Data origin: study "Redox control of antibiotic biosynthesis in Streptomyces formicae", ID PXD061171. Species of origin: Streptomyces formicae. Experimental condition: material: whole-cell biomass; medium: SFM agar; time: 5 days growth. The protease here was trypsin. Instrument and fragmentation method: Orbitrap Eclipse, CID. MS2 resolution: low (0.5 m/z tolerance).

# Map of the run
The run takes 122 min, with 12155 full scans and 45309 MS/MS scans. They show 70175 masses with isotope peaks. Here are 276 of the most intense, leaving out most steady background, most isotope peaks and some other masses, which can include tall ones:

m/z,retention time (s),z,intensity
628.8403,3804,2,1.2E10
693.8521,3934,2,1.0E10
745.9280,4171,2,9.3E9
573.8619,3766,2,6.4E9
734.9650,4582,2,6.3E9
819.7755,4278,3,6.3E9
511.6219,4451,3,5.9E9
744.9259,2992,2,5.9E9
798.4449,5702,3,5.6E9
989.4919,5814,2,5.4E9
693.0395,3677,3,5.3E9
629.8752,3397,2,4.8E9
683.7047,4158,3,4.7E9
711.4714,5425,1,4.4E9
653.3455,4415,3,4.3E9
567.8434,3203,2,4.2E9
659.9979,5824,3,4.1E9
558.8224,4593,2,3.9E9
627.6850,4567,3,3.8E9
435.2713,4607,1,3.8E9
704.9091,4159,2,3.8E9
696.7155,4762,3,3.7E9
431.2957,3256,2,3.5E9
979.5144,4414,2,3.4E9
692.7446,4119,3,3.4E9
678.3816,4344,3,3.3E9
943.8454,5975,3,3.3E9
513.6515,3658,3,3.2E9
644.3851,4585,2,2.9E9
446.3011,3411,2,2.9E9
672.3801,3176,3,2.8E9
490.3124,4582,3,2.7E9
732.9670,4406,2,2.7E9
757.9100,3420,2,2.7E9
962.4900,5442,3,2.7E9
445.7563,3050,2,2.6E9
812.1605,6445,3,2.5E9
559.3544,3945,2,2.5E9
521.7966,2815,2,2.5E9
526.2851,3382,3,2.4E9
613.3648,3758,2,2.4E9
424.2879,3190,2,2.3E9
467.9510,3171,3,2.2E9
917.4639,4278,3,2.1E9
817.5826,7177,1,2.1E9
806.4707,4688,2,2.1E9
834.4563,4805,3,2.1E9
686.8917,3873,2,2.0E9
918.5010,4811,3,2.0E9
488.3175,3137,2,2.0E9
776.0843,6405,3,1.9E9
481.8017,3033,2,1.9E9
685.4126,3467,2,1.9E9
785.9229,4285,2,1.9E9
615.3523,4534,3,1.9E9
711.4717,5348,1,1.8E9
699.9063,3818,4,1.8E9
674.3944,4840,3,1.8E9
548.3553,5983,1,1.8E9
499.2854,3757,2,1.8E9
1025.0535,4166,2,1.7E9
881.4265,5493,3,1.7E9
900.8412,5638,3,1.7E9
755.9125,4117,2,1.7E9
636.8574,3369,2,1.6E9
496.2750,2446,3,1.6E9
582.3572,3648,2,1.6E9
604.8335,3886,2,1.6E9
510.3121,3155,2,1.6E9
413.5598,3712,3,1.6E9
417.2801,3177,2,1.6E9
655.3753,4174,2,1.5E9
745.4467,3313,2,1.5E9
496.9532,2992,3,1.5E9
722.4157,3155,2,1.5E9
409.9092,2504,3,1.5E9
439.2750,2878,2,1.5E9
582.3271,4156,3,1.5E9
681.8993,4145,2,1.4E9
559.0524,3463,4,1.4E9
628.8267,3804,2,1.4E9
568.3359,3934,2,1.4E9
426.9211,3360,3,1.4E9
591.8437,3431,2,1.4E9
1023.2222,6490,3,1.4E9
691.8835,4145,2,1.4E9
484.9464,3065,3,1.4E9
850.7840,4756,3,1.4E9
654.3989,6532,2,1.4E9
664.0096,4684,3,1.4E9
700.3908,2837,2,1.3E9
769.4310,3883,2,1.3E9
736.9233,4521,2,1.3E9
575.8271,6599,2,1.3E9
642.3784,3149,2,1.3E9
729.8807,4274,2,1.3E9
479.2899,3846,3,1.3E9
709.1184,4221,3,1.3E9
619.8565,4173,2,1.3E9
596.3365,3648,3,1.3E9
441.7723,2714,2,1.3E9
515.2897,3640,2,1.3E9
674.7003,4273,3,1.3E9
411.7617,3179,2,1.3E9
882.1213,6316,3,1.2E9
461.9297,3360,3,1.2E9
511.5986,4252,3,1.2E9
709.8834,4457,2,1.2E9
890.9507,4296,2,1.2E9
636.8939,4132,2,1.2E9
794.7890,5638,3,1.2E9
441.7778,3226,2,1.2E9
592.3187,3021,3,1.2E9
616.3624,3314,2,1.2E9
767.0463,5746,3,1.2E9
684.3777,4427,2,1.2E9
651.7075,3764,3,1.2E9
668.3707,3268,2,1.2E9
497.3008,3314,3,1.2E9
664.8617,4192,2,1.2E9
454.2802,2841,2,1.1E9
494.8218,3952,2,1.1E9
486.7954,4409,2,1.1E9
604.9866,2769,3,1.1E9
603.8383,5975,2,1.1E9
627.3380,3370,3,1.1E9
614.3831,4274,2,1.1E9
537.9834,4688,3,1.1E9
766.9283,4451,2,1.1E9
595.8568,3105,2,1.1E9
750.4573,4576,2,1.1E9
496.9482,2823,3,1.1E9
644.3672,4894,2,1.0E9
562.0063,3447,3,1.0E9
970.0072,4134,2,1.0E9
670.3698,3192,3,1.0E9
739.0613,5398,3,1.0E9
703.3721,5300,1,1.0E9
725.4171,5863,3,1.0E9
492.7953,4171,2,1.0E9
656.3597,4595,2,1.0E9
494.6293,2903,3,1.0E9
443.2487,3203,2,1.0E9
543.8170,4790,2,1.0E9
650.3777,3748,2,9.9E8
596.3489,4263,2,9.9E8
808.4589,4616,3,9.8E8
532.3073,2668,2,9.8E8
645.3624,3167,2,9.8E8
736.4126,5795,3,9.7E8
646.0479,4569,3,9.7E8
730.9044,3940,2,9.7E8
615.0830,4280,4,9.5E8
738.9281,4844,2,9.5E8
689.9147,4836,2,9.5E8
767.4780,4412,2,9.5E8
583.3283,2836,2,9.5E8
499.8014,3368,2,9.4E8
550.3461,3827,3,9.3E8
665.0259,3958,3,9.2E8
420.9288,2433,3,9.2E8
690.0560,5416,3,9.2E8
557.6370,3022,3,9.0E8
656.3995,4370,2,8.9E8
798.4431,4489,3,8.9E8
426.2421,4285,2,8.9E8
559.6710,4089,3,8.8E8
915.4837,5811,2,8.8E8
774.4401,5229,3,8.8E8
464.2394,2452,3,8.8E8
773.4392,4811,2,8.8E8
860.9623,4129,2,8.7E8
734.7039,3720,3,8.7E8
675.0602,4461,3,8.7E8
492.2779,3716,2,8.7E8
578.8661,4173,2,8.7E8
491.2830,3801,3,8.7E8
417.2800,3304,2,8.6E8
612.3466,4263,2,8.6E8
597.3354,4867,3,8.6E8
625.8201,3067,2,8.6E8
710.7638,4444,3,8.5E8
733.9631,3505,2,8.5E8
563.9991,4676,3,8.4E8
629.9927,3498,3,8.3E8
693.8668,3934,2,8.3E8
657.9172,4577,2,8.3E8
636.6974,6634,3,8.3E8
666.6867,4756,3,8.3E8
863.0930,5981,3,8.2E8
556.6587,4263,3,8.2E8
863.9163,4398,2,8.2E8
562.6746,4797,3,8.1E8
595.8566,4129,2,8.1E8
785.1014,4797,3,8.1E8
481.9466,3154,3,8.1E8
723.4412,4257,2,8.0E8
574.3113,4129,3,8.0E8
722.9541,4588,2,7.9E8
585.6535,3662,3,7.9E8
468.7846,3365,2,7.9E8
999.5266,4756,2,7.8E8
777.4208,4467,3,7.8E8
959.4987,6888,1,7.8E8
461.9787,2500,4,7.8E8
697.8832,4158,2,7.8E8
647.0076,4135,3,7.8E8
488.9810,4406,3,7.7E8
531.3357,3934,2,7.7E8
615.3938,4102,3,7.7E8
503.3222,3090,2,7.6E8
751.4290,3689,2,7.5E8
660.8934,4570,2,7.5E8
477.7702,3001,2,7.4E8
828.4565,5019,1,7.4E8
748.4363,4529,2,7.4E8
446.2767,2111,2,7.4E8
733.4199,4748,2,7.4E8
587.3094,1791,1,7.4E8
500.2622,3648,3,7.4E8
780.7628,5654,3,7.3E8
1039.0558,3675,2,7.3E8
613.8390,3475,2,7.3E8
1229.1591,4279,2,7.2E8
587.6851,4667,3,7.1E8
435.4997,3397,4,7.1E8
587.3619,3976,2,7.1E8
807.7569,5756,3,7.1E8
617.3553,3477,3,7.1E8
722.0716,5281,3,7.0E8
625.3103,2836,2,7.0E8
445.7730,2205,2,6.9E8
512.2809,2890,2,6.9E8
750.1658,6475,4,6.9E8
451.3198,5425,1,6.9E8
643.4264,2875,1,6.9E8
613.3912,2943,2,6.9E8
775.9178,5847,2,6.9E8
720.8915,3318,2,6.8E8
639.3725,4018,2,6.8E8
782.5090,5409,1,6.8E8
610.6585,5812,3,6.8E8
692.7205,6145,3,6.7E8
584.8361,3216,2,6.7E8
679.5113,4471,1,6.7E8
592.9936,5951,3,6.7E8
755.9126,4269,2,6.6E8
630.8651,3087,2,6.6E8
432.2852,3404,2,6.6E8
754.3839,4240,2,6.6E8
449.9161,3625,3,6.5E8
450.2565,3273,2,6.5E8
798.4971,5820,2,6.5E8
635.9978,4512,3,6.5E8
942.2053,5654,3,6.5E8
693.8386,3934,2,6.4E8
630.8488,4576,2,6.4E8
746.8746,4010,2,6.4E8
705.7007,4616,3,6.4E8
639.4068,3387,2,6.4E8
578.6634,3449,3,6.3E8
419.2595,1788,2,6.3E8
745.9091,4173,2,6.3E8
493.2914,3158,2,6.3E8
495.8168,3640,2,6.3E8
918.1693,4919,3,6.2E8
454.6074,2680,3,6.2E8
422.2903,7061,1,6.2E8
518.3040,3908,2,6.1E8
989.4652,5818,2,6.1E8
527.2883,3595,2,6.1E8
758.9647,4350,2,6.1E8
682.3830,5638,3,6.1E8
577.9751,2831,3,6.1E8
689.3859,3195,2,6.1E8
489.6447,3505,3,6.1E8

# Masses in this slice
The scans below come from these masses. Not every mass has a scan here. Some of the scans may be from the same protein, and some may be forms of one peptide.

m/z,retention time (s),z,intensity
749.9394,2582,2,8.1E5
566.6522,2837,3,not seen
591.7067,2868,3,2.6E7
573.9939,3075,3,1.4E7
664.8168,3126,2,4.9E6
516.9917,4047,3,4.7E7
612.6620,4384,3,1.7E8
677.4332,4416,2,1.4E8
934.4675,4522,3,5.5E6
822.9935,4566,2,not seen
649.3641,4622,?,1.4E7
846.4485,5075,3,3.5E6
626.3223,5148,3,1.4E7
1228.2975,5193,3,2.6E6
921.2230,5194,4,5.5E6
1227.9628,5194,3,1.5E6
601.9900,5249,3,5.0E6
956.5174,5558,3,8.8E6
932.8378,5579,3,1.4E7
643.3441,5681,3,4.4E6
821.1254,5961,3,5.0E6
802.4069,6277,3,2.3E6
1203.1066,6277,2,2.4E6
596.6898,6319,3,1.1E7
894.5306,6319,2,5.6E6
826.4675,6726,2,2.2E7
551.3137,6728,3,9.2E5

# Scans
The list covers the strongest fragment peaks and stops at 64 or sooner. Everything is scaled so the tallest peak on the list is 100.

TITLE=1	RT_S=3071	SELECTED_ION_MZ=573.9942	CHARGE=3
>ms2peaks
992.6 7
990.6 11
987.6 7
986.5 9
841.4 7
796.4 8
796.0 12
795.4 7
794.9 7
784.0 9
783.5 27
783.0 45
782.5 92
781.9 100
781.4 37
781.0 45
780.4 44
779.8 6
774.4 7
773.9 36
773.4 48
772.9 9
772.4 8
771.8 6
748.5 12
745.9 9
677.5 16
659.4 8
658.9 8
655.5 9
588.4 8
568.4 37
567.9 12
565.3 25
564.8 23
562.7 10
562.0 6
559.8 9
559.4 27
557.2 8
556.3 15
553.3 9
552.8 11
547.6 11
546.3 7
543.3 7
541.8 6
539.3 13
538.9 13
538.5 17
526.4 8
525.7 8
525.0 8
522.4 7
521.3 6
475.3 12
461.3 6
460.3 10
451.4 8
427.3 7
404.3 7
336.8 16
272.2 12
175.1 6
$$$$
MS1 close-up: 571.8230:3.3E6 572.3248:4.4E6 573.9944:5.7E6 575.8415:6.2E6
Ranked matches:
* (+304.21)-VTTAANGEEVLRR, probability 99%
Source protein: DNA-binding response regulator, LuxR family (KY5_4856, A0A291QEG1)
Peak labels:
175.1	y1
272.2	y4++
336.8	y5++
404.3	b1
427.3	y3-NH3
451.4	b7-H2O++
460.3	b7++
522.4	y9++
525.0	b8++
526.4	y4-NH3
543.3	y4
568.4	precursor-H2O+++
588.4	b3-H2O
655.5	y5-NH3
658.9	y12++
677.5	b4
748.5	b5
773.4	b12++

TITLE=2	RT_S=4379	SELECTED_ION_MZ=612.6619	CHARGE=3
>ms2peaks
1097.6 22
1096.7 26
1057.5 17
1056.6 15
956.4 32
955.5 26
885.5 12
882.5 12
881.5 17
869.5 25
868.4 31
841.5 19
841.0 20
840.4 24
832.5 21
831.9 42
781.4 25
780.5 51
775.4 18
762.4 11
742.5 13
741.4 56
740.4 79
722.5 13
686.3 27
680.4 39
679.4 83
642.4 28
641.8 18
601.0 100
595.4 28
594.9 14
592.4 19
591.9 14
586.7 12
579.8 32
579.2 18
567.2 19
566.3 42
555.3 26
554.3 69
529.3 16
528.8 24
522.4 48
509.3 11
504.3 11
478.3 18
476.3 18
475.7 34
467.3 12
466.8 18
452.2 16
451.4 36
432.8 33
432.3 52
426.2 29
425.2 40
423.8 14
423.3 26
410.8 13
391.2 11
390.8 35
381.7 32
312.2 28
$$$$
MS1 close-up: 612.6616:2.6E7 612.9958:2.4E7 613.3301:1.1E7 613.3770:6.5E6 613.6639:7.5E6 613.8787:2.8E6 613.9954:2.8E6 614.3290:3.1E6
Ranked matches:
* (+304.21)-FGGITTSQWEIHR, probability 99%
Source protein: Phosphoenolpyruvate carboxylase (ppc, A0A291Q9V6)
Peak labels:
312.2	y2
425.2	y3
432.3	b6-H2O++
478.3	y7++
509.3	b2
528.8	y8++
554.3	y4
555.3	y4 isotope
566.3	b3
567.2	b3 isotope
579.2	y9++
641.8	b9++
679.4	b4
680.4	b4 isotope
740.4	y5
762.4	b5-H2O
780.5	b5
781.4	b5 isotope
831.9	b12++
868.4	y6
881.5	b6
882.5	b6 isotope
955.5	y7
1056.6	y8
1096.7	b8
1097.6	b8 isotope

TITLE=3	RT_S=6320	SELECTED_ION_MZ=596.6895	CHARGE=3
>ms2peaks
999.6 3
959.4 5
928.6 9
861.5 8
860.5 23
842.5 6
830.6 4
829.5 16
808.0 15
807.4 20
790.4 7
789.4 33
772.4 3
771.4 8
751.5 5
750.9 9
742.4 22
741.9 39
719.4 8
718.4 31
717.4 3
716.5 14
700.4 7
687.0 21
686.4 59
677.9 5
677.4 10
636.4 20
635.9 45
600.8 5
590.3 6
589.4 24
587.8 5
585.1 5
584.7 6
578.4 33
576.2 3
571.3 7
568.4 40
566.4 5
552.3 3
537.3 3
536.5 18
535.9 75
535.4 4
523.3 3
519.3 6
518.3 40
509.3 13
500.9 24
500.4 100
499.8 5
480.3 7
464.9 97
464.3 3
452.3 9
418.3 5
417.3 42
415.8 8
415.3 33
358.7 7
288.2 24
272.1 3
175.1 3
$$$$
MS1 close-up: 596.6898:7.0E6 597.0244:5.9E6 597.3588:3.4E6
Ranked matches:
* (+304.21)-GLLGALVAAEATELR, probability 99%
Source protein: HTH tetR-type domain-containing protein (KY5_1542, A0A291Q466)
Peak labels:
175.1	y1
288.2	y2
415.3	b6++
417.3	y3
418.3	y3 isotope
464.9	b7++
480.3	y9++
500.4	b8++
518.3	y4
519.3	y4 isotope
535.9	b9++
571.3	y5-H2O
589.4	y5
590.3	y5 isotope
635.9	b11++
677.4	b12-H2O++
686.4	b12++
700.4	y6-H2O
716.5	b5
717.4	b5 isotope
718.4	y6
719.4	y6 isotope
741.9	b13-H2O++
750.9	b13++
771.4	y7-H2O
789.4	y7
790.4	y7 isotope
807.4	b14++
829.5	b6
830.6	b6 isotope
842.5	y8-H2O
860.5	y8
861.5	y8 isotope
928.6	b7
959.4	y9
999.6	b8

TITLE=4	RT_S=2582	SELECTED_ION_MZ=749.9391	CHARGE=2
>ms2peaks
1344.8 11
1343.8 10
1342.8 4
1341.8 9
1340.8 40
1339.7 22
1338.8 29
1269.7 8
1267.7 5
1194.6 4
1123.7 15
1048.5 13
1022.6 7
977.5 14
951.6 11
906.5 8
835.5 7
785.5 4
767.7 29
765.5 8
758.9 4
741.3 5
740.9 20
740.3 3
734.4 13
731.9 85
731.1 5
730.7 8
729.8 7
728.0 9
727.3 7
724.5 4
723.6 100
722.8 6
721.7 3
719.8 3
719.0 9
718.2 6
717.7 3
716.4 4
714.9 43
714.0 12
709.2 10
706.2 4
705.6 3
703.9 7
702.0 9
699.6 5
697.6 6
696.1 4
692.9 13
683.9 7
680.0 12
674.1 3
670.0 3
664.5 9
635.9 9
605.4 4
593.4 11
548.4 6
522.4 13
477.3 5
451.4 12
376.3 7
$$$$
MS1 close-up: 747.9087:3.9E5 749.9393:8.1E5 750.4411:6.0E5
Ranked matches:
* (+304.21)-ATAGETAAAK(+304.21), probability 99%
Source protein: Transcriptional regulator, DeoR family (KY5_6161, A0A291QHI3)
Peak labels:
376.3	b1
451.4	y1
477.3	b2
522.4	y2
548.4	b3
593.4	y3
605.4	b4
664.5	y4
716.4	b5-H2O
734.4	b5
740.9	precursor-H2O++
765.5	y5
835.5	b6
906.5	b7
951.6	y7
977.5	b8
1022.6	y8
1048.5	b9
1123.7	y9

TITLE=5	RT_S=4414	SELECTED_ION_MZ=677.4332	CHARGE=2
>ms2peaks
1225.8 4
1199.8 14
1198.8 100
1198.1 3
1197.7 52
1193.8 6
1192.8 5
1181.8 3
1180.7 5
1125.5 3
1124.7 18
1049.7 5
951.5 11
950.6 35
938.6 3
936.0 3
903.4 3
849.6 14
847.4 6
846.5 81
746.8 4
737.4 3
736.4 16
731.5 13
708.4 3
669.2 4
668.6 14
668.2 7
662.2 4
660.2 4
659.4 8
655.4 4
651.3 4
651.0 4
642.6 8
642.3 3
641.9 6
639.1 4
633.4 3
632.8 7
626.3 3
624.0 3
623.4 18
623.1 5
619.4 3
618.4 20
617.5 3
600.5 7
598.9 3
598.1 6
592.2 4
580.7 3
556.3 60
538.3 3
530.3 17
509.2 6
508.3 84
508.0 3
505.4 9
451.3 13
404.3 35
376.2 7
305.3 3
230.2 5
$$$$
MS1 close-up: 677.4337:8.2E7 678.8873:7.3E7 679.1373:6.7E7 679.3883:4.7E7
Ranked matches:
* (+304.21)-VTLLDGK(+304.21), probability 99%
Source protein: Translation elongation factor G-related protein (KY5_1312, A0A291Q3J0)
Peak labels:
376.2	a1
404.3	b1
451.3	y1
505.4	b2
508.3	y2
509.2	y2 isotope
600.5	b3-H2O
618.4	b3
619.4	b3 isotope
623.4	y3
668.6	precursor-H2O++
731.5	b4
736.4	y4
737.4	y4 isotope
846.5	b5
847.4	b5 isotope
849.6	y5
950.6	y6
951.5	y6 isotope

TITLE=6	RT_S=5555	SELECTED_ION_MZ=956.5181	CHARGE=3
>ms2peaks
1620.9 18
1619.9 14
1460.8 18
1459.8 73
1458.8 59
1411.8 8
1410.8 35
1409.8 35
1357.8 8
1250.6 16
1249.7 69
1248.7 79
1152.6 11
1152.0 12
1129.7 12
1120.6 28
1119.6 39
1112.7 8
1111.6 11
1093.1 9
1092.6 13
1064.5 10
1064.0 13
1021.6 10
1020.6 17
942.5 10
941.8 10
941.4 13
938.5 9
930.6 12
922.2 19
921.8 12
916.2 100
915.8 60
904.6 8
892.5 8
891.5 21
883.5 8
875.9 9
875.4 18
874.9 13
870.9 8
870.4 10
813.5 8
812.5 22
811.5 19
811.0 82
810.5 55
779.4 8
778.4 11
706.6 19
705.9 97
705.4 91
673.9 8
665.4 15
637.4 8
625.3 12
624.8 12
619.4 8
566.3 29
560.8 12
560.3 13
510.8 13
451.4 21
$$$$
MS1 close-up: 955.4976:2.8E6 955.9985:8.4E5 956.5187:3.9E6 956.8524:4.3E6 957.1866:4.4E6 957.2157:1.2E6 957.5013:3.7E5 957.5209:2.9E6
Ranked matches:
* (+304.21)-AIC(+57.02)EIEVEPLPGGSGIEFVDK(+304.21), probability 99%
Source protein: Translation elongation factor G-related protein (KY5_1312, A0A291Q3J0)
Peak labels:
451.4	y1
566.3	y2
665.4	y3
705.4	y11++
778.4	b4
810.5	y13++
812.5	y4
813.5	y4 isotope
875.4	y14++
891.5	b5
892.5	b5 isotope
941.4	y5
1020.6	b6
1021.6	b6 isotope
1093.1	b18-H2O++
1111.6	y7
1112.7	y7 isotope
1119.6	b7
1120.6	b7 isotope
1248.7	b8
1249.7	b8 isotope
1409.8	y11
1410.8	y11 isotope
1458.8	b10
1619.9	y13

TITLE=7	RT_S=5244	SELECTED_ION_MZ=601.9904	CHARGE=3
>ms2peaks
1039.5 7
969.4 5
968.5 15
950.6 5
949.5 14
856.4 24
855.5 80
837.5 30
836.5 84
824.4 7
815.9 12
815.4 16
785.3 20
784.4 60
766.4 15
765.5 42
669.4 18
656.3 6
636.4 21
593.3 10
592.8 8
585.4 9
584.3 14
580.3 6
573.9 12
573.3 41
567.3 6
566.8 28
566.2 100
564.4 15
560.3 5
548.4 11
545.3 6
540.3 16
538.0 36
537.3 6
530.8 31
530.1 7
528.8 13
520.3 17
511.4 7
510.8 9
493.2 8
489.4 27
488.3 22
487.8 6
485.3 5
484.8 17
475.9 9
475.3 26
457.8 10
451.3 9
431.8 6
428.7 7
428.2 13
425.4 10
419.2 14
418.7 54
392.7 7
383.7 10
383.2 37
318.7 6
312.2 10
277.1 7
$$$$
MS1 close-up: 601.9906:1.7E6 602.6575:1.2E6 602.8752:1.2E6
Ranked matches:
* (+304.21)-ALFEALADEDLHR, probability 99%
Source protein: Putative phosphinothricin N-acetyltransferase (KY5_3412, A0A291Q9F5)
Peak labels:
312.2	y2
383.2	b4++
392.7	y6++
425.4	y3
428.2	y7++
475.3	b6++
484.8	y8++
489.4	b2
510.8	b7++
520.3	y9++
540.3	y4
636.4	b3
669.4	y5
765.5	b4
766.4	b4 isotope
784.4	y6
785.3	y6 isotope
815.4	b12++
836.5	b5
837.5	b5 isotope
855.5	y7
856.4	y7 isotope
949.5	b6
968.5	y8
969.4	y8 isotope
1039.5	y9

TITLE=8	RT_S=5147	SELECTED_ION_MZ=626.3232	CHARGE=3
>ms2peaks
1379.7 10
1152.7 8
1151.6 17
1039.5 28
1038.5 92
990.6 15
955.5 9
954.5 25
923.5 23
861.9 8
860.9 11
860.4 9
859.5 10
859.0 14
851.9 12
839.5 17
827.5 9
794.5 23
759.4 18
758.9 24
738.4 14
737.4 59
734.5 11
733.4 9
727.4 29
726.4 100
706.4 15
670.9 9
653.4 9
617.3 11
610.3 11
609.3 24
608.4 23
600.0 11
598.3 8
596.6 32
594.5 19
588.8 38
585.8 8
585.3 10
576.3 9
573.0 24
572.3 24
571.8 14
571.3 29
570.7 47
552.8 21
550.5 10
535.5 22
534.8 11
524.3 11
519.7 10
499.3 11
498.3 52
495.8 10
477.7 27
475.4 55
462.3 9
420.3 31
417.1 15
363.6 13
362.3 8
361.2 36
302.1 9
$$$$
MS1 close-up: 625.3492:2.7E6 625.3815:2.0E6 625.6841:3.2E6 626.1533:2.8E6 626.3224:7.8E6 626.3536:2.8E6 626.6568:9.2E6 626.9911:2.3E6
Ranked matches:
* (+304.21)-GLFDGEDIVEHWR, probability 99%
Source protein: Type III pantothenate kinase (coaX, A0A291QD38)
Peak labels:
361.2	y2
362.3	b1
420.3	y6++
462.3	b6++
475.4	b2
477.7	y7++
498.3	y3
499.3	y3 isotope
519.7	b7++
570.7	y9++
576.3	b8++
594.5	a3
726.4	y5
727.4	y5 isotope
737.4	b4
738.4	b4 isotope
794.5	b5
839.5	y6
851.9	b12++
923.5	b6
954.5	y7
955.5	y7 isotope
1038.5	b7
1039.5	b7 isotope
1151.6	b8
1152.7	b8 isotope
1379.7	b10

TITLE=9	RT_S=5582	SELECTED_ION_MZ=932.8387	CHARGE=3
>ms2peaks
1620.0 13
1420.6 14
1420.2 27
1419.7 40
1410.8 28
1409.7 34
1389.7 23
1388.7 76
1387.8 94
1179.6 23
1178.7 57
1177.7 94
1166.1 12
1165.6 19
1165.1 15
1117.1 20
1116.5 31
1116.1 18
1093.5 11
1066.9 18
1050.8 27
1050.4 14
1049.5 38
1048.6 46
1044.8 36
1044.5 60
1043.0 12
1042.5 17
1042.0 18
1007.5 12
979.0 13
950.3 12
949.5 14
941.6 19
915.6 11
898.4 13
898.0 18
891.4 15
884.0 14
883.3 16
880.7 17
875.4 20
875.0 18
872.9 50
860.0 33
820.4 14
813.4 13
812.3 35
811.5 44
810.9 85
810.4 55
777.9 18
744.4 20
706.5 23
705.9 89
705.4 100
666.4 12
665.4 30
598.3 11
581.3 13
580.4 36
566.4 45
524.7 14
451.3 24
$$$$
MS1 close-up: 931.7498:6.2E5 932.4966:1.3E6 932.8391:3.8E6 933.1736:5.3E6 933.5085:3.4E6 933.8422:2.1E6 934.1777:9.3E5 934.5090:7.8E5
Against scan 6, the neutral mass is about 71.04 Da lighter. Shared peaks include scan 6's y2, y3, y5, y11, y11++, y13, y13++ and y14++. Shifted by that mass: that scan's b5 to 820.4 (b4 here), b6 to 949.5 (b5 here), b7 to 1048.6 (b6 here), b8 to 1177.7 (b7 here), b10 to 1387.8 (b9 here).
Ranked matches:
* (+304.21)-IC(+57.02)EIEVEPLPGGSGIEFVDK(+304.21), probability 99%
Source protein: Translation elongation factor G-related protein (KY5_1312, A0A291Q3J0)
Peak labels:
451.3	y1
566.4	y2
665.4	y3
666.4	y3 isotope
705.4	y11++
810.9	y13++
820.4	b4
875.4	y14++
915.6	y15-H2O++
941.6	y5
949.5	b5
1048.6	b6
1049.5	b6 isotope
1066.9	b17++
1116.5	b18++
1177.7	b7
1178.7	b7 isotope
1387.8	b9
1388.7	b9 isotope
1409.7	y11
1410.8	y11 isotope
1620.0	y13

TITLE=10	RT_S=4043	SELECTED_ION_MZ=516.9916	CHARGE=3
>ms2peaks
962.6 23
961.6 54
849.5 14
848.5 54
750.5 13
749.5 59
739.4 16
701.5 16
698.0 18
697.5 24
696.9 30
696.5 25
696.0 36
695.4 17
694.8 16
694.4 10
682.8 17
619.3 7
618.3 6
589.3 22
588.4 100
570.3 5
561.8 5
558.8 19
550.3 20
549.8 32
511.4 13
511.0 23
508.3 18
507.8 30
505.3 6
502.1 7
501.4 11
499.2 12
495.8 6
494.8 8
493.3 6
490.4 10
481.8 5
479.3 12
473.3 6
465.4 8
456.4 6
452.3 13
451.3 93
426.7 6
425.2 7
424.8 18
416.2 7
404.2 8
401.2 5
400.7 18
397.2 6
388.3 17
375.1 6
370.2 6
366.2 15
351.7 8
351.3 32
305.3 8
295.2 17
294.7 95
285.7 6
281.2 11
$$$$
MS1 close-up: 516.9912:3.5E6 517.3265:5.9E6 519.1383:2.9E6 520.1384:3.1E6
Ranked matches:
* (+304.21)-TITEVLHK(+304.21), probability 99%
Source protein: Flavodoxin (KY5_7219, A0A291QL31)
Peak labels:
294.7	y2++
351.3	y3++
366.2	b4-H2O++
400.7	y4++
424.8	b5++
451.3	y1
452.3	y1 isotope
456.4	y5-H2O++
465.4	y5++
501.4	b2-H2O
511.0	precursor-H2O+++
549.8	b7++
570.3	y2-H2O
588.4	y2
589.3	y2 isotope
701.5	y3
749.5	b4
750.5	b4 isotope
848.5	b5
849.5	b5 isotope
961.6	b6
962.6	b6 isotope

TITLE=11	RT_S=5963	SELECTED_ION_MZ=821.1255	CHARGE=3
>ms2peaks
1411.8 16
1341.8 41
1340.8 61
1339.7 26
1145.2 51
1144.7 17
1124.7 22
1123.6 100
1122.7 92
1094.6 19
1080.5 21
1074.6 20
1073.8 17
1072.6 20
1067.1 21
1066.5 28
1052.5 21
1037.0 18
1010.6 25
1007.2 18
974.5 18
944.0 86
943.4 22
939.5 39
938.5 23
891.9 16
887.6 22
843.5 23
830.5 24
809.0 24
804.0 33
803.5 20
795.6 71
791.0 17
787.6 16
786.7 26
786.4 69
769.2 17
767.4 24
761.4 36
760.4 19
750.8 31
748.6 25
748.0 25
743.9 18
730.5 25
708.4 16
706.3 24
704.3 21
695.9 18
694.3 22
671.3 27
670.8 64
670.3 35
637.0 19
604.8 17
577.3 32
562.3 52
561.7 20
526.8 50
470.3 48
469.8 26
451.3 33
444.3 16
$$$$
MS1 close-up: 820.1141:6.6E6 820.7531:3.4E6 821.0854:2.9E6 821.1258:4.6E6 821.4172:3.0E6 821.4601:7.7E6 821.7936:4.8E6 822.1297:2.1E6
Ranked matches:
* (+304.21)-GEYAGGVIAPGIEISVEALGVR, probability 90%
Source protein: Type III pantothenate kinase (coaX, A0A291QD38)
Peak labels:
444.3	y4
670.8	y13++
706.3	y14++
830.5	y8
938.5	b7
943.4	y9
974.5	b17++
1066.5	b19++
1072.6	y10
1073.8	y10 isotope
1094.6	b20++ or a9
1122.7	b9
1339.7	y13

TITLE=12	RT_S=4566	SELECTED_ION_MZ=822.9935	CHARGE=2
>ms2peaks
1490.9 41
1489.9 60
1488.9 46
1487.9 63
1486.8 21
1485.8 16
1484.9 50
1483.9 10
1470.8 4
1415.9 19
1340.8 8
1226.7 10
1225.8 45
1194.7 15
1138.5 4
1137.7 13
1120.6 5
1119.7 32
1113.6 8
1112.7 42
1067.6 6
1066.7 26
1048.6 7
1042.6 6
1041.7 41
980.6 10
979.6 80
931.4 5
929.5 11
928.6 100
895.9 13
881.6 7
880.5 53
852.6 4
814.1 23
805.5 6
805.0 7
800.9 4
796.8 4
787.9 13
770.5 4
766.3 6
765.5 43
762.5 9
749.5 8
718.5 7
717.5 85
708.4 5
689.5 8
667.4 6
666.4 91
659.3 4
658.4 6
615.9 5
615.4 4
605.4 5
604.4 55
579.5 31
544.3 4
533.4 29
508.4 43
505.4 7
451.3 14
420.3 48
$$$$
Ranked matches:
* (+304.21)-DIAIYVSAGK(+304.21), probability 99%
Source protein: ATP phosphoribosyltransferase (hisG, A0A291Q3Y4)
Peak labels:
420.3	b1
451.3	y1
505.4	a2
508.4	y2
533.4	b2
579.5	y3
604.4	b3
605.4	b3 isotope
666.4	y4
667.4	y4 isotope
689.5	a4
717.5	b4
718.5	b4 isotope
765.5	y5
766.3	y5 isotope
814.1	precursor-H2O++
852.6	a5
880.5	b5
881.6	b5 isotope
928.6	y6
929.5	y6 isotope
979.6	b6
980.6	b6 isotope
1041.7	y7
1042.6	y7 isotope
1048.6	b7-H2O
1066.7	b7
1067.6	b7 isotope
1112.7	y8
1113.6	y8 isotope
1119.7	b8-H2O
1120.6	b8-H2O isotope
1137.7	b8
1138.5	b8 isotope
1194.7	b9
1225.8	y9
1226.7	y9 isotope

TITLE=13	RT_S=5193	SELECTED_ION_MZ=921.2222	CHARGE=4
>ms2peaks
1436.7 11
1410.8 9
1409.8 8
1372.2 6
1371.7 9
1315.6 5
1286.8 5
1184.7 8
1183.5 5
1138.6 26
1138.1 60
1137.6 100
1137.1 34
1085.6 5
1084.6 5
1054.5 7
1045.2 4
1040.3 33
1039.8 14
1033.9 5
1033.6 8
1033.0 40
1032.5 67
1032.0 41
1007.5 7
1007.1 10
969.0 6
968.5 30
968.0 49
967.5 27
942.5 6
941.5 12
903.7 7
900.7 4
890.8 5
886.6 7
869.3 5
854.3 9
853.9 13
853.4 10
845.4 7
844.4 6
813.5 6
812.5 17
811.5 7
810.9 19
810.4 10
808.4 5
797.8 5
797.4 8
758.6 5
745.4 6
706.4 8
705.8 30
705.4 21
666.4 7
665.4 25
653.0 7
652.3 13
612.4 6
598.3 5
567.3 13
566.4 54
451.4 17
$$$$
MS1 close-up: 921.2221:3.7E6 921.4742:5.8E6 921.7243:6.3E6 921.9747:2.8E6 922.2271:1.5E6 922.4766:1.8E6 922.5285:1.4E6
Against scan 6, this peptide measures about 814.33 Da heavier. Shared peaks include that scan's y1, y2, y3, y4, y5, y11, y11++ and y13++.
Ranked matches:
* (+304.21)-QSGGHGQYAIC(+57.02)EIEVEPLPGGSGIEFVDK(+304.21), probability 90%
Source protein: Translation elongation factor G-related protein (KY5_1312, A0A291Q3J0)
Peak labels:
451.4	y1
566.4	y2
567.3	y2 isotope
652.3	b10++
665.4	y3
666.4	y3 isotope
705.4	y11++
797.4	b12++
810.9	y13++
812.5	y4
813.5	y4 isotope
853.9	b13++
941.5	y5
942.5	y5 isotope
968.0	b15++
1032.5	b16++
1137.1	b18++
1409.8	y11
1410.8	y11 isotope

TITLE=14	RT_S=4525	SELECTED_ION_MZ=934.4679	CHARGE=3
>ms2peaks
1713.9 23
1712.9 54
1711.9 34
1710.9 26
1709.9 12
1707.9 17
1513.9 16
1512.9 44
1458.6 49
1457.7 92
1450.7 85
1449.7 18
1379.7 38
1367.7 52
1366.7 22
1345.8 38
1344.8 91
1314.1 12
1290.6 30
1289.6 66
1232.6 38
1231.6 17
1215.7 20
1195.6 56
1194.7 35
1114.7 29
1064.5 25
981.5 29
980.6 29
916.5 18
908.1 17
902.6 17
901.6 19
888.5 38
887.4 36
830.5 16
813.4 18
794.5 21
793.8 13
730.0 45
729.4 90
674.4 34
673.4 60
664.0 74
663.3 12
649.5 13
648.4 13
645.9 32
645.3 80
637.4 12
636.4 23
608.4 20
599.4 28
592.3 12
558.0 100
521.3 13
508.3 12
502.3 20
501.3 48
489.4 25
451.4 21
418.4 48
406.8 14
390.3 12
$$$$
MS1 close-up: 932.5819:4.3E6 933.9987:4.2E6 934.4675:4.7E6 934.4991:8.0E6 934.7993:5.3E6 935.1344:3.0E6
Ranked matches:
* (+304.21)-LPESVANVTEPAPGAGAGSEAAC(+57.02)WR, probability 90%
Source protein: Transcriptional regulator, DeoR family (KY5_6161, A0A291QHI3)
Peak labels:
390.3	a1
418.4	b1
451.4	b6++
508.3	b7++
521.3	y3
592.3	y4
608.4	b9++
636.4	y13-H2O++
645.3	y13++ or y5-H2O
663.3	y5
729.4	y15++
793.8	y16++
830.5	b5
901.6	b6
1064.5	y10
1114.7	b8
1215.7	b9
1289.6	y13
1290.6	y13 isotope
1314.1	b24++
1344.8	b10
1345.8	b10 isotope
1457.7	y15
1458.6	y15 isotope
1512.9	b12
1513.9	b12 isotope

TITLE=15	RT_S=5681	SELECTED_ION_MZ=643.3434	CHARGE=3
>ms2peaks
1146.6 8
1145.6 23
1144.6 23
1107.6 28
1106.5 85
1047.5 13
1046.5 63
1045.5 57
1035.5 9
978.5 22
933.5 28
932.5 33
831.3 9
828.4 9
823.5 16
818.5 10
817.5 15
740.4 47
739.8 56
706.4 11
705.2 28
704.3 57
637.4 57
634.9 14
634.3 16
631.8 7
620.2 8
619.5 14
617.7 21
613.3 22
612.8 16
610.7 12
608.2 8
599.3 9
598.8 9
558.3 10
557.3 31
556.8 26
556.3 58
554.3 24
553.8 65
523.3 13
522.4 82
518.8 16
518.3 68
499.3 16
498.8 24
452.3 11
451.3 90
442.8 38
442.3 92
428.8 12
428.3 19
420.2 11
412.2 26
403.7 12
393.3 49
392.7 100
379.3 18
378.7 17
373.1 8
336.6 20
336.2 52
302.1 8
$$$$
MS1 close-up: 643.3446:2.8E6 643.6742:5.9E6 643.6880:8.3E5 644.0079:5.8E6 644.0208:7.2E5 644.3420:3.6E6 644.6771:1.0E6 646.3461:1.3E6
Ranked matches:
* (+304.21)-DHNLVIDLWDEVR, probability 99%
Source protein: Serine/threonine protein kinase (KY5_6481, A0A291QIF1)
Peak labels:
336.2	b3++
392.7	b4++
420.2	b1
442.3	b5++
498.8	b6++
518.3	y4
556.3	b7++
613.3	b8++
637.4	precursor-H2O+++
704.3	y5
705.2	y5 isotope
817.5	y6
818.5	y6 isotope
932.5	y7
1045.5	y8
1144.6	y9

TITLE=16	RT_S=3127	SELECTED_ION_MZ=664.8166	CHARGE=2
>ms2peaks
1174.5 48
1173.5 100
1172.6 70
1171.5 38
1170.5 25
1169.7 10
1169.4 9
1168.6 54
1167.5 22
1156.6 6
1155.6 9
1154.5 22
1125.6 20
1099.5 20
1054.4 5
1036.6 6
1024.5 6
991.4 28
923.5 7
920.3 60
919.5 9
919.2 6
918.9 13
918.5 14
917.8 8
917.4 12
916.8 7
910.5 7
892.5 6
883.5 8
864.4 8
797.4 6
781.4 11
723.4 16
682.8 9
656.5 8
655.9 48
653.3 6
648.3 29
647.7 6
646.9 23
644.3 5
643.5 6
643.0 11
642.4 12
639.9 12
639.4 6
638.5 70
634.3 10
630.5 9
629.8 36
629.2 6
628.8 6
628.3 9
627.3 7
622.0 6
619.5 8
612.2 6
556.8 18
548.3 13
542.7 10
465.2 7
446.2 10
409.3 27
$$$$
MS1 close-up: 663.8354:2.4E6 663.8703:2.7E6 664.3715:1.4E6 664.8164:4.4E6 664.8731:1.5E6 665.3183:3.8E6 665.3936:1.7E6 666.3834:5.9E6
Ranked matches:
* (+304.21)-C(+57.02)YYEAYR, probability 90%
Source protein: Serine/threonine protein kinase (KY5_6481, A0A291QIF1)
Peak labels:
409.3	y3
465.2	b1
628.3	b2
655.9	precursor-H2O++
864.4	y6
892.5	a4
920.3	b4
991.4	b5
1154.5	b6
1155.6	b6 isotope

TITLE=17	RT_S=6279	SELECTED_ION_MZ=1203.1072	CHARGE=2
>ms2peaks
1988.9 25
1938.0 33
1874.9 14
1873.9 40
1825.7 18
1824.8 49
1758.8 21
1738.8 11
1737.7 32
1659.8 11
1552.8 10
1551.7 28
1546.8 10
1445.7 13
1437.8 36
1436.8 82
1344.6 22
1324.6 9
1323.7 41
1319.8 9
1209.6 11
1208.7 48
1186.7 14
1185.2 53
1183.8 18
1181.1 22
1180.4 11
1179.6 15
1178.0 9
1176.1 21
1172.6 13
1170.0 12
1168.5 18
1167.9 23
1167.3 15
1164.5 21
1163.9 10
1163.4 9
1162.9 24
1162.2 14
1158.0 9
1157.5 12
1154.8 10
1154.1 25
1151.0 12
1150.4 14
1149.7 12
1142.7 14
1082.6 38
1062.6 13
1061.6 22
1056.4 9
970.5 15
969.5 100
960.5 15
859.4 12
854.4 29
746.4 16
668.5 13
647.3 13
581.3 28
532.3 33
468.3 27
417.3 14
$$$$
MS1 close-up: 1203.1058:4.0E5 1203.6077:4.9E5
Ranked matches:
* (+304.21)-YLSGEDIDFTTLVDDLER, probability 99%
Source protein: Translation elongation factor G-related protein (KY5_1312, A0A291Q3J0)
Peak labels:
417.3	y3
468.3	b1
532.3	y4
581.3	b2
647.3	y5
668.5	b3
746.4	y6
854.4	b5
859.4	y7
960.5	y8
969.5	b6
970.5	b6 isotope
1061.6	y9
1062.6	y9 isotope
1082.6	b7
1179.6	b8-H2O
1180.4	b8-H2O isotope
1208.7	y10
1209.6	y10 isotope
1323.7	y11
1324.6	y11 isotope
1344.6	b9
1436.8	y12
1437.8	y12 isotope
1445.7	b10
1546.8	b11
1551.7	y13
1552.8	y13 isotope
1659.8	b12
1737.7	y15
1738.8	y15 isotope
1758.8	b13
1824.8	y16
1825.7	y16 isotope
1873.9	b14
1874.9	b14 isotope
1938.0	y17
1988.9	b15

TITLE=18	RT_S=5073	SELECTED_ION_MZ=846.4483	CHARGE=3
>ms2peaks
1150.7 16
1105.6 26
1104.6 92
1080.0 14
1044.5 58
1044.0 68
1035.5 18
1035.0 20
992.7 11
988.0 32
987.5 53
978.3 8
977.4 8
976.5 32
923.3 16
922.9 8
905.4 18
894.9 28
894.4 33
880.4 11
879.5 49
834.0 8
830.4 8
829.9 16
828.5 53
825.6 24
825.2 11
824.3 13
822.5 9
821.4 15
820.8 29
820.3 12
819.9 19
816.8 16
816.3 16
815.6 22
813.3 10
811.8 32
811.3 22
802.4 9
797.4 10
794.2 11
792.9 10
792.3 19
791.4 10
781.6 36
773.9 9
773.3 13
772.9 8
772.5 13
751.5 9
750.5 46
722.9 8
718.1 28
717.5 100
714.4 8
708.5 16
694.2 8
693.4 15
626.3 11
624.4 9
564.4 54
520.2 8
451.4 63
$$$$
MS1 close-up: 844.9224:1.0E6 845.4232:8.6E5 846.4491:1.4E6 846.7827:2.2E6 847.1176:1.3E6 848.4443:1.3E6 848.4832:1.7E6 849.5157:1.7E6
Ranked matches:
* GGGPSHDAILAQPWGTLEGEIK(+304.21), probability 99%
Source protein: Phosphoenolpyruvate carboxylase (ppc, A0A291Q9V6)
Peak labels:
451.4	y1
564.4	y2
693.4	y3
717.5	y10++
722.9	b15++
750.5	y4
751.5	y4 isotope
773.3	b16++
781.6	y11++
792.3	b9
829.9	b17++
879.5	y5
880.4	y5 isotope
894.4	b18++
905.4	b10
922.9	b19++
976.5	b11
977.4	b11 isotope
987.5	b20++
992.7	y6
1044.0	b21++
1104.6	b12
1105.6	b12 isotope
1150.7	y8

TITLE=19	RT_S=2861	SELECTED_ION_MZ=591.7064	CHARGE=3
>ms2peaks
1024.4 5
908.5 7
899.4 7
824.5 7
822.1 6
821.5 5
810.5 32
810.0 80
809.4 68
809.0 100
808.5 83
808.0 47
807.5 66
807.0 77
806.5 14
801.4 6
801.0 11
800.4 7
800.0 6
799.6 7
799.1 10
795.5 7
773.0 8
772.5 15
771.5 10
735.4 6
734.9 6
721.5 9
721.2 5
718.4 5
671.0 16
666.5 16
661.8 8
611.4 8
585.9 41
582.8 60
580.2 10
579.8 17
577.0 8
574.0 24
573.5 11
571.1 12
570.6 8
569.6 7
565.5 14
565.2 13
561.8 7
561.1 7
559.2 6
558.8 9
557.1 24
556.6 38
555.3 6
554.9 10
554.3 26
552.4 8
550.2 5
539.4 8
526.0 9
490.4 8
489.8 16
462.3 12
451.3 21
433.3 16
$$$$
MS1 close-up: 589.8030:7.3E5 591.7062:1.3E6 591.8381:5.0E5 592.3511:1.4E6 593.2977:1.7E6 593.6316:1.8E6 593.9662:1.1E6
Ranked matches:
* (+304.21)-QK(+304.21)LENTK(+304.21), probability 90%
Source protein: Phosphoenolpyruvate carboxylase (ppc, A0A291Q9V6)
Peak labels:
451.3	y1
489.8	b3++
552.4	y2
554.3	b4++
585.9	precursor-H2O+++
611.4	b5++
666.5	y3
671.0	y6++
795.5	y4
908.5	y5

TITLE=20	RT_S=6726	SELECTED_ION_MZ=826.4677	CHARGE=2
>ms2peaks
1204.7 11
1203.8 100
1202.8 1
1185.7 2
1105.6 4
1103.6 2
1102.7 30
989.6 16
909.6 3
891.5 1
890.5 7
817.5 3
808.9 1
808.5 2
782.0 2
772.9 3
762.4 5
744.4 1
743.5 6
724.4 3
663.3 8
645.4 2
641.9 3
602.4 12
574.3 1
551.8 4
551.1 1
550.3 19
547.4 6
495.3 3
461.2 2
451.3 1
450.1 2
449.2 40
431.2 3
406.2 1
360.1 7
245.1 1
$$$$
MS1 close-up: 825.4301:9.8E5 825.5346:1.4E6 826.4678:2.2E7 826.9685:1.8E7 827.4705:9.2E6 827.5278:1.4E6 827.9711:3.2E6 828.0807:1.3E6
Ranked matches:
* (+304.21)-EIPVFVLTPFDA, probability 99%
Source protein: AclJ (KY5_0451, A0A291Q168)
Peak labels:
431.2	y4-H2O
449.2	y4
450.1	y4 isotope
547.4	b2
550.3	y5
551.1	y5 isotope
645.4	y6-H2O
663.3	y6
743.5	b4
762.4	y7
817.5	precursor-H2O++
890.5	b5
909.6	y8
989.6	b6
1102.7	b7
1103.6	b7 isotope
1105.6	y10
1185.7	b8-H2O
1203.8	b8
1204.7	b8 isotope

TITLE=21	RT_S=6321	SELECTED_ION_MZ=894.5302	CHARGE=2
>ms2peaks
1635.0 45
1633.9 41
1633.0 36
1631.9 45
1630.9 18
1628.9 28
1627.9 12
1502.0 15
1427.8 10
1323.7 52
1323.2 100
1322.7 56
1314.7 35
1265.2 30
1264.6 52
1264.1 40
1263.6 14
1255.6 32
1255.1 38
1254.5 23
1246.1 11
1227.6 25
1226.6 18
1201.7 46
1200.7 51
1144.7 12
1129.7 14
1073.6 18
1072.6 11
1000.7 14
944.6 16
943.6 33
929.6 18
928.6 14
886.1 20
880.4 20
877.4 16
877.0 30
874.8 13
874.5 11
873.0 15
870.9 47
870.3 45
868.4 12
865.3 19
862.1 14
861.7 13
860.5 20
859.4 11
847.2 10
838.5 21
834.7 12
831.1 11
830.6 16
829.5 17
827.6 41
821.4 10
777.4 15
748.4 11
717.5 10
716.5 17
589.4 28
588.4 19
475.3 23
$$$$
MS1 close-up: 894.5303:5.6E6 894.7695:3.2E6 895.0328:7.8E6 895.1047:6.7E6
Same neutral mass as scan 3, at another charge and at about the same time. The peaks in common include that scan's b5, b6, b7, y5 and y8.
Ranked matches:
* (+304.21)-GLLGALVAAEATELR, probability 90%
Source protein: HTH tetR-type domain-containing protein (KY5_1542, A0A291Q466)
Peak labels:
475.3	b2
588.4	b3
589.4	y5
716.5	b5
717.5	b5 isotope
829.5	b6
860.5	y8
928.6	b7
1072.6	y10
1200.7	y12
1201.7	y12 isotope

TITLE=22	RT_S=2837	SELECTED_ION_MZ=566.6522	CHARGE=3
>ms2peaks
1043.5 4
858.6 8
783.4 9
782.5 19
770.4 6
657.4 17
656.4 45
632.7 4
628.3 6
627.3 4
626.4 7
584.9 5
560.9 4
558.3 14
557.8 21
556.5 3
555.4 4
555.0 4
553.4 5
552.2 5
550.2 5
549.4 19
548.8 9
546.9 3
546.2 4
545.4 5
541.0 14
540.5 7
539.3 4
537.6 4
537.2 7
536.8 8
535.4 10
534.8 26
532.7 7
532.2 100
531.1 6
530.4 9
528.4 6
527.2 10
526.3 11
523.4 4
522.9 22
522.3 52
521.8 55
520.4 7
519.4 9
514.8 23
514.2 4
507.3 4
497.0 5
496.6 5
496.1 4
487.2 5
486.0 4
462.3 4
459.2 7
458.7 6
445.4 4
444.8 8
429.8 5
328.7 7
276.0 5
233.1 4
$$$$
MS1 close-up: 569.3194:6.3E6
Ranked matches:
* (+304.21)-TLHPYGVVSHAGR, probability 95%
Source protein: Transcriptional regulator, DeoR family (KY5_6161, A0A291QHI3)
Peak labels:
328.7	b3++
458.7	b5++
519.4	b2
521.8	y10++
536.8	b7++
626.4	y6
627.3	y6 isotope
628.3	a3
656.4	b3
657.4	b3 isotope
782.5	y8
783.4	y8 isotope

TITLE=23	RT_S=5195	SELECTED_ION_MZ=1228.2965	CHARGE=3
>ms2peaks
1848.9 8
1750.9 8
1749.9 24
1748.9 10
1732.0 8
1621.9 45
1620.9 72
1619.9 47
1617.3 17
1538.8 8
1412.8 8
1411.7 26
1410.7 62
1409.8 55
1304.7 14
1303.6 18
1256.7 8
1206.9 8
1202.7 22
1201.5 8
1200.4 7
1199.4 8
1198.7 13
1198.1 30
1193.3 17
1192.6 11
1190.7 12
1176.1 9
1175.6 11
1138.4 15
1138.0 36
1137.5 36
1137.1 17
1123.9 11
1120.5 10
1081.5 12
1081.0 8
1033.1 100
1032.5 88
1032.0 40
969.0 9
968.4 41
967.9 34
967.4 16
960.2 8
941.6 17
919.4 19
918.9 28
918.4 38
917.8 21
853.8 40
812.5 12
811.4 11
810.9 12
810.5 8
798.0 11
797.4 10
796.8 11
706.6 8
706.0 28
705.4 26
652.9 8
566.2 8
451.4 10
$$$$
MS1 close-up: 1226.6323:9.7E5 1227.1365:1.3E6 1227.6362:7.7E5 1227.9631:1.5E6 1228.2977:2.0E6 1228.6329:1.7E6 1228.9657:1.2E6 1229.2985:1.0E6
Ranked matches:
* (+304.21)-QSGGHGQYAIC(+57.02)EIEVEPLPGGSGIEFVDK(+304.21) picked at isotope +1, probability 95%
Source protein: Translation elongation factor G-related protein (KY5_1312, A0A291Q3J0)
Peak labels:
451.4	y1
566.2	y2
705.4	y11++
796.8	b12++
810.5	y13++ or b6-H2O
811.4	b6-NH3
812.5	y4
853.8	b13++
918.4	b14++
941.6	y5
967.9	b15++
1032.5	b16++
1081.0	b17++
1137.5	b18++
1190.7	b9
1198.7	y8
1303.6	b10
1304.7	b10 isotope
1409.8	y11
1619.9	y13
1732.0	y14-NH3
1748.9	y14

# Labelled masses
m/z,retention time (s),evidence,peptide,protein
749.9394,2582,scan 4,(+304.21)-ATAGETAAAK(+304.21),"Transcriptional regulator, DeoR family (A0A291QHI3)"
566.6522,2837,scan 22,(+304.21)-TLHPYGVVSHAGR,"Transcriptional regulator, DeoR family (A0A291QHI3)"
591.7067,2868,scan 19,(+304.21)-QK(+304.21)LENTK(+304.21),ppc
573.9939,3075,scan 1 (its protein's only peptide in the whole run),(+304.21)-VTTAANGEEVLRR,"DNA-binding response regulator, LuxR family (A0A291QEG1) (rests on one peptide)"
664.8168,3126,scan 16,(+304.21)-C(+57.02)YYEAYR,Serine/threonine protein kinase (A0A291QIF1)
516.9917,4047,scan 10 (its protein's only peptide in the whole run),(+304.21)-TITEVLHK(+304.21),Flavodoxin (A0A291QL31) (rests on one peptide)
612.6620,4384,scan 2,(+304.21)-FGGITTSQWEIHR,ppc
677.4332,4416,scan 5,(+304.21)-VTLLDGK(+304.21),Translation elongation factor G-related protein (A0A291Q3J0)
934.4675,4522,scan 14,(+304.21)-LPESVANVTEPAPGAGAGSEAAC(+57.02)WR,"Transcriptional regulator, DeoR family (A0A291QHI3)"
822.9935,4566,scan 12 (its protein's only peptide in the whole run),(+304.21)-DIAIYVSAGK(+304.21),hisG (rests on one peptide)
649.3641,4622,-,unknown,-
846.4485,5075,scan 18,GGGPSHDAILAQPWGTLEGEIK(+304.21),ppc
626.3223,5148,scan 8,(+304.21)-GLFDGEDIVEHWR,coaX
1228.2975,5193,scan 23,(+304.21)-QSGGHGQYAIC(+57.02)EIEVEPLPGGSGIEFVDK(+304.21) picked at isotope +1,Translation elongation factor G-related protein (A0A291Q3J0)
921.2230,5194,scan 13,(+304.21)-QSGGHGQYAIC(+57.02)EIEVEPLPGGSGIEFVDK(+304.21),Translation elongation factor G-related protein (A0A291Q3J0)
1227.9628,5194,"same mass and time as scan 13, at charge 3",(+304.21)-QSGGHGQYAIC(+57.02)EIEVEPLPGGSGIEFVDK(+304.21),Translation elongation factor G-related protein (A0A291Q3J0)
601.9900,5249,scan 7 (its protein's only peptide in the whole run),(+304.21)-ALFEALADEDLHR,Putative phosphinothricin N-acetyltransferase (A0A291Q9F5) (rests on one peptide)
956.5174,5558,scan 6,(+304.21)-AIC(+57.02)EIEVEPLPGGSGIEFVDK(+304.21),Translation elongation factor G-related protein (A0A291Q3J0)
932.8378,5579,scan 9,(+304.21)-IC(+57.02)EIEVEPLPGGSGIEFVDK(+304.21),Translation elongation factor G-related protein (A0A291Q3J0)
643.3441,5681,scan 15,(+304.21)-DHNLVIDLWDEVR,Serine/threonine protein kinase (A0A291QIF1)
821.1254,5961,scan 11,(+304.21)-GEYAGGVIAPGIEISVEALGVR,coaX
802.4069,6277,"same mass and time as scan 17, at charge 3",(+304.21)-YLSGEDIDFTTLVDDLER,Translation elongation factor G-related protein (A0A291Q3J0)
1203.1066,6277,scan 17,(+304.21)-YLSGEDIDFTTLVDDLER,Translation elongation factor G-related protein (A0A291Q3J0)
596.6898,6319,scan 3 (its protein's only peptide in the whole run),(+304.21)-GLLGALVAAEATELR,HTH tetR-type domain-containing protein (A0A291Q466) (rests on one peptide)
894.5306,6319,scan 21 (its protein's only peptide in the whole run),(+304.21)-GLLGALVAAEATELR,HTH tetR-type domain-containing protein (A0A291Q466) (rests on one peptide)
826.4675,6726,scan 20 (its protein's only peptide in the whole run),(+304.21)-EIPVFVLTPFDA,AclJ (A0A291Q168) (rests on one peptide)
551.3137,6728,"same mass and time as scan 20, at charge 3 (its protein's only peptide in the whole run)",(+304.21)-EIPVFVLTPFDA,AclJ (A0A291Q168) (rests on one peptide)

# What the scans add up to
- Scans 2, 18 and 19: 3 peptides of Phosphoenolpyruvate carboxylase (ppc, A0A291Q9V6). These scans cover residues 339-345, 576-588 and 617-638 of its 917 residues.
- Scans 4, 14 and 22: 3 peptides of Transcriptional regulator, DeoR family (KY5_6161, A0A291QHI3). These scans cover residues 99-108, 173-185 and 256-280 of its 329 residues.
- Scans 5, 6, 9, 13, 17 and 23: 5 peptides of Translation elongation factor G-related protein (KY5_1312, A0A291Q3J0). These scans cover residues 252-269, 536-564 and 601-607 of its 732 residues.
- Scans 8 and 11: 2 peptides of Type III pantothenate kinase (coaX, A0A291QD38). These scans cover residues 15-27 and 148-169 of its 268 residues.
- Scans 15 and 16: 2 peptides of Serine/threonine protein kinase (KY5_6481, A0A291QIF1). These scans cover residues 103-115 and 131-137 of its 287 residues.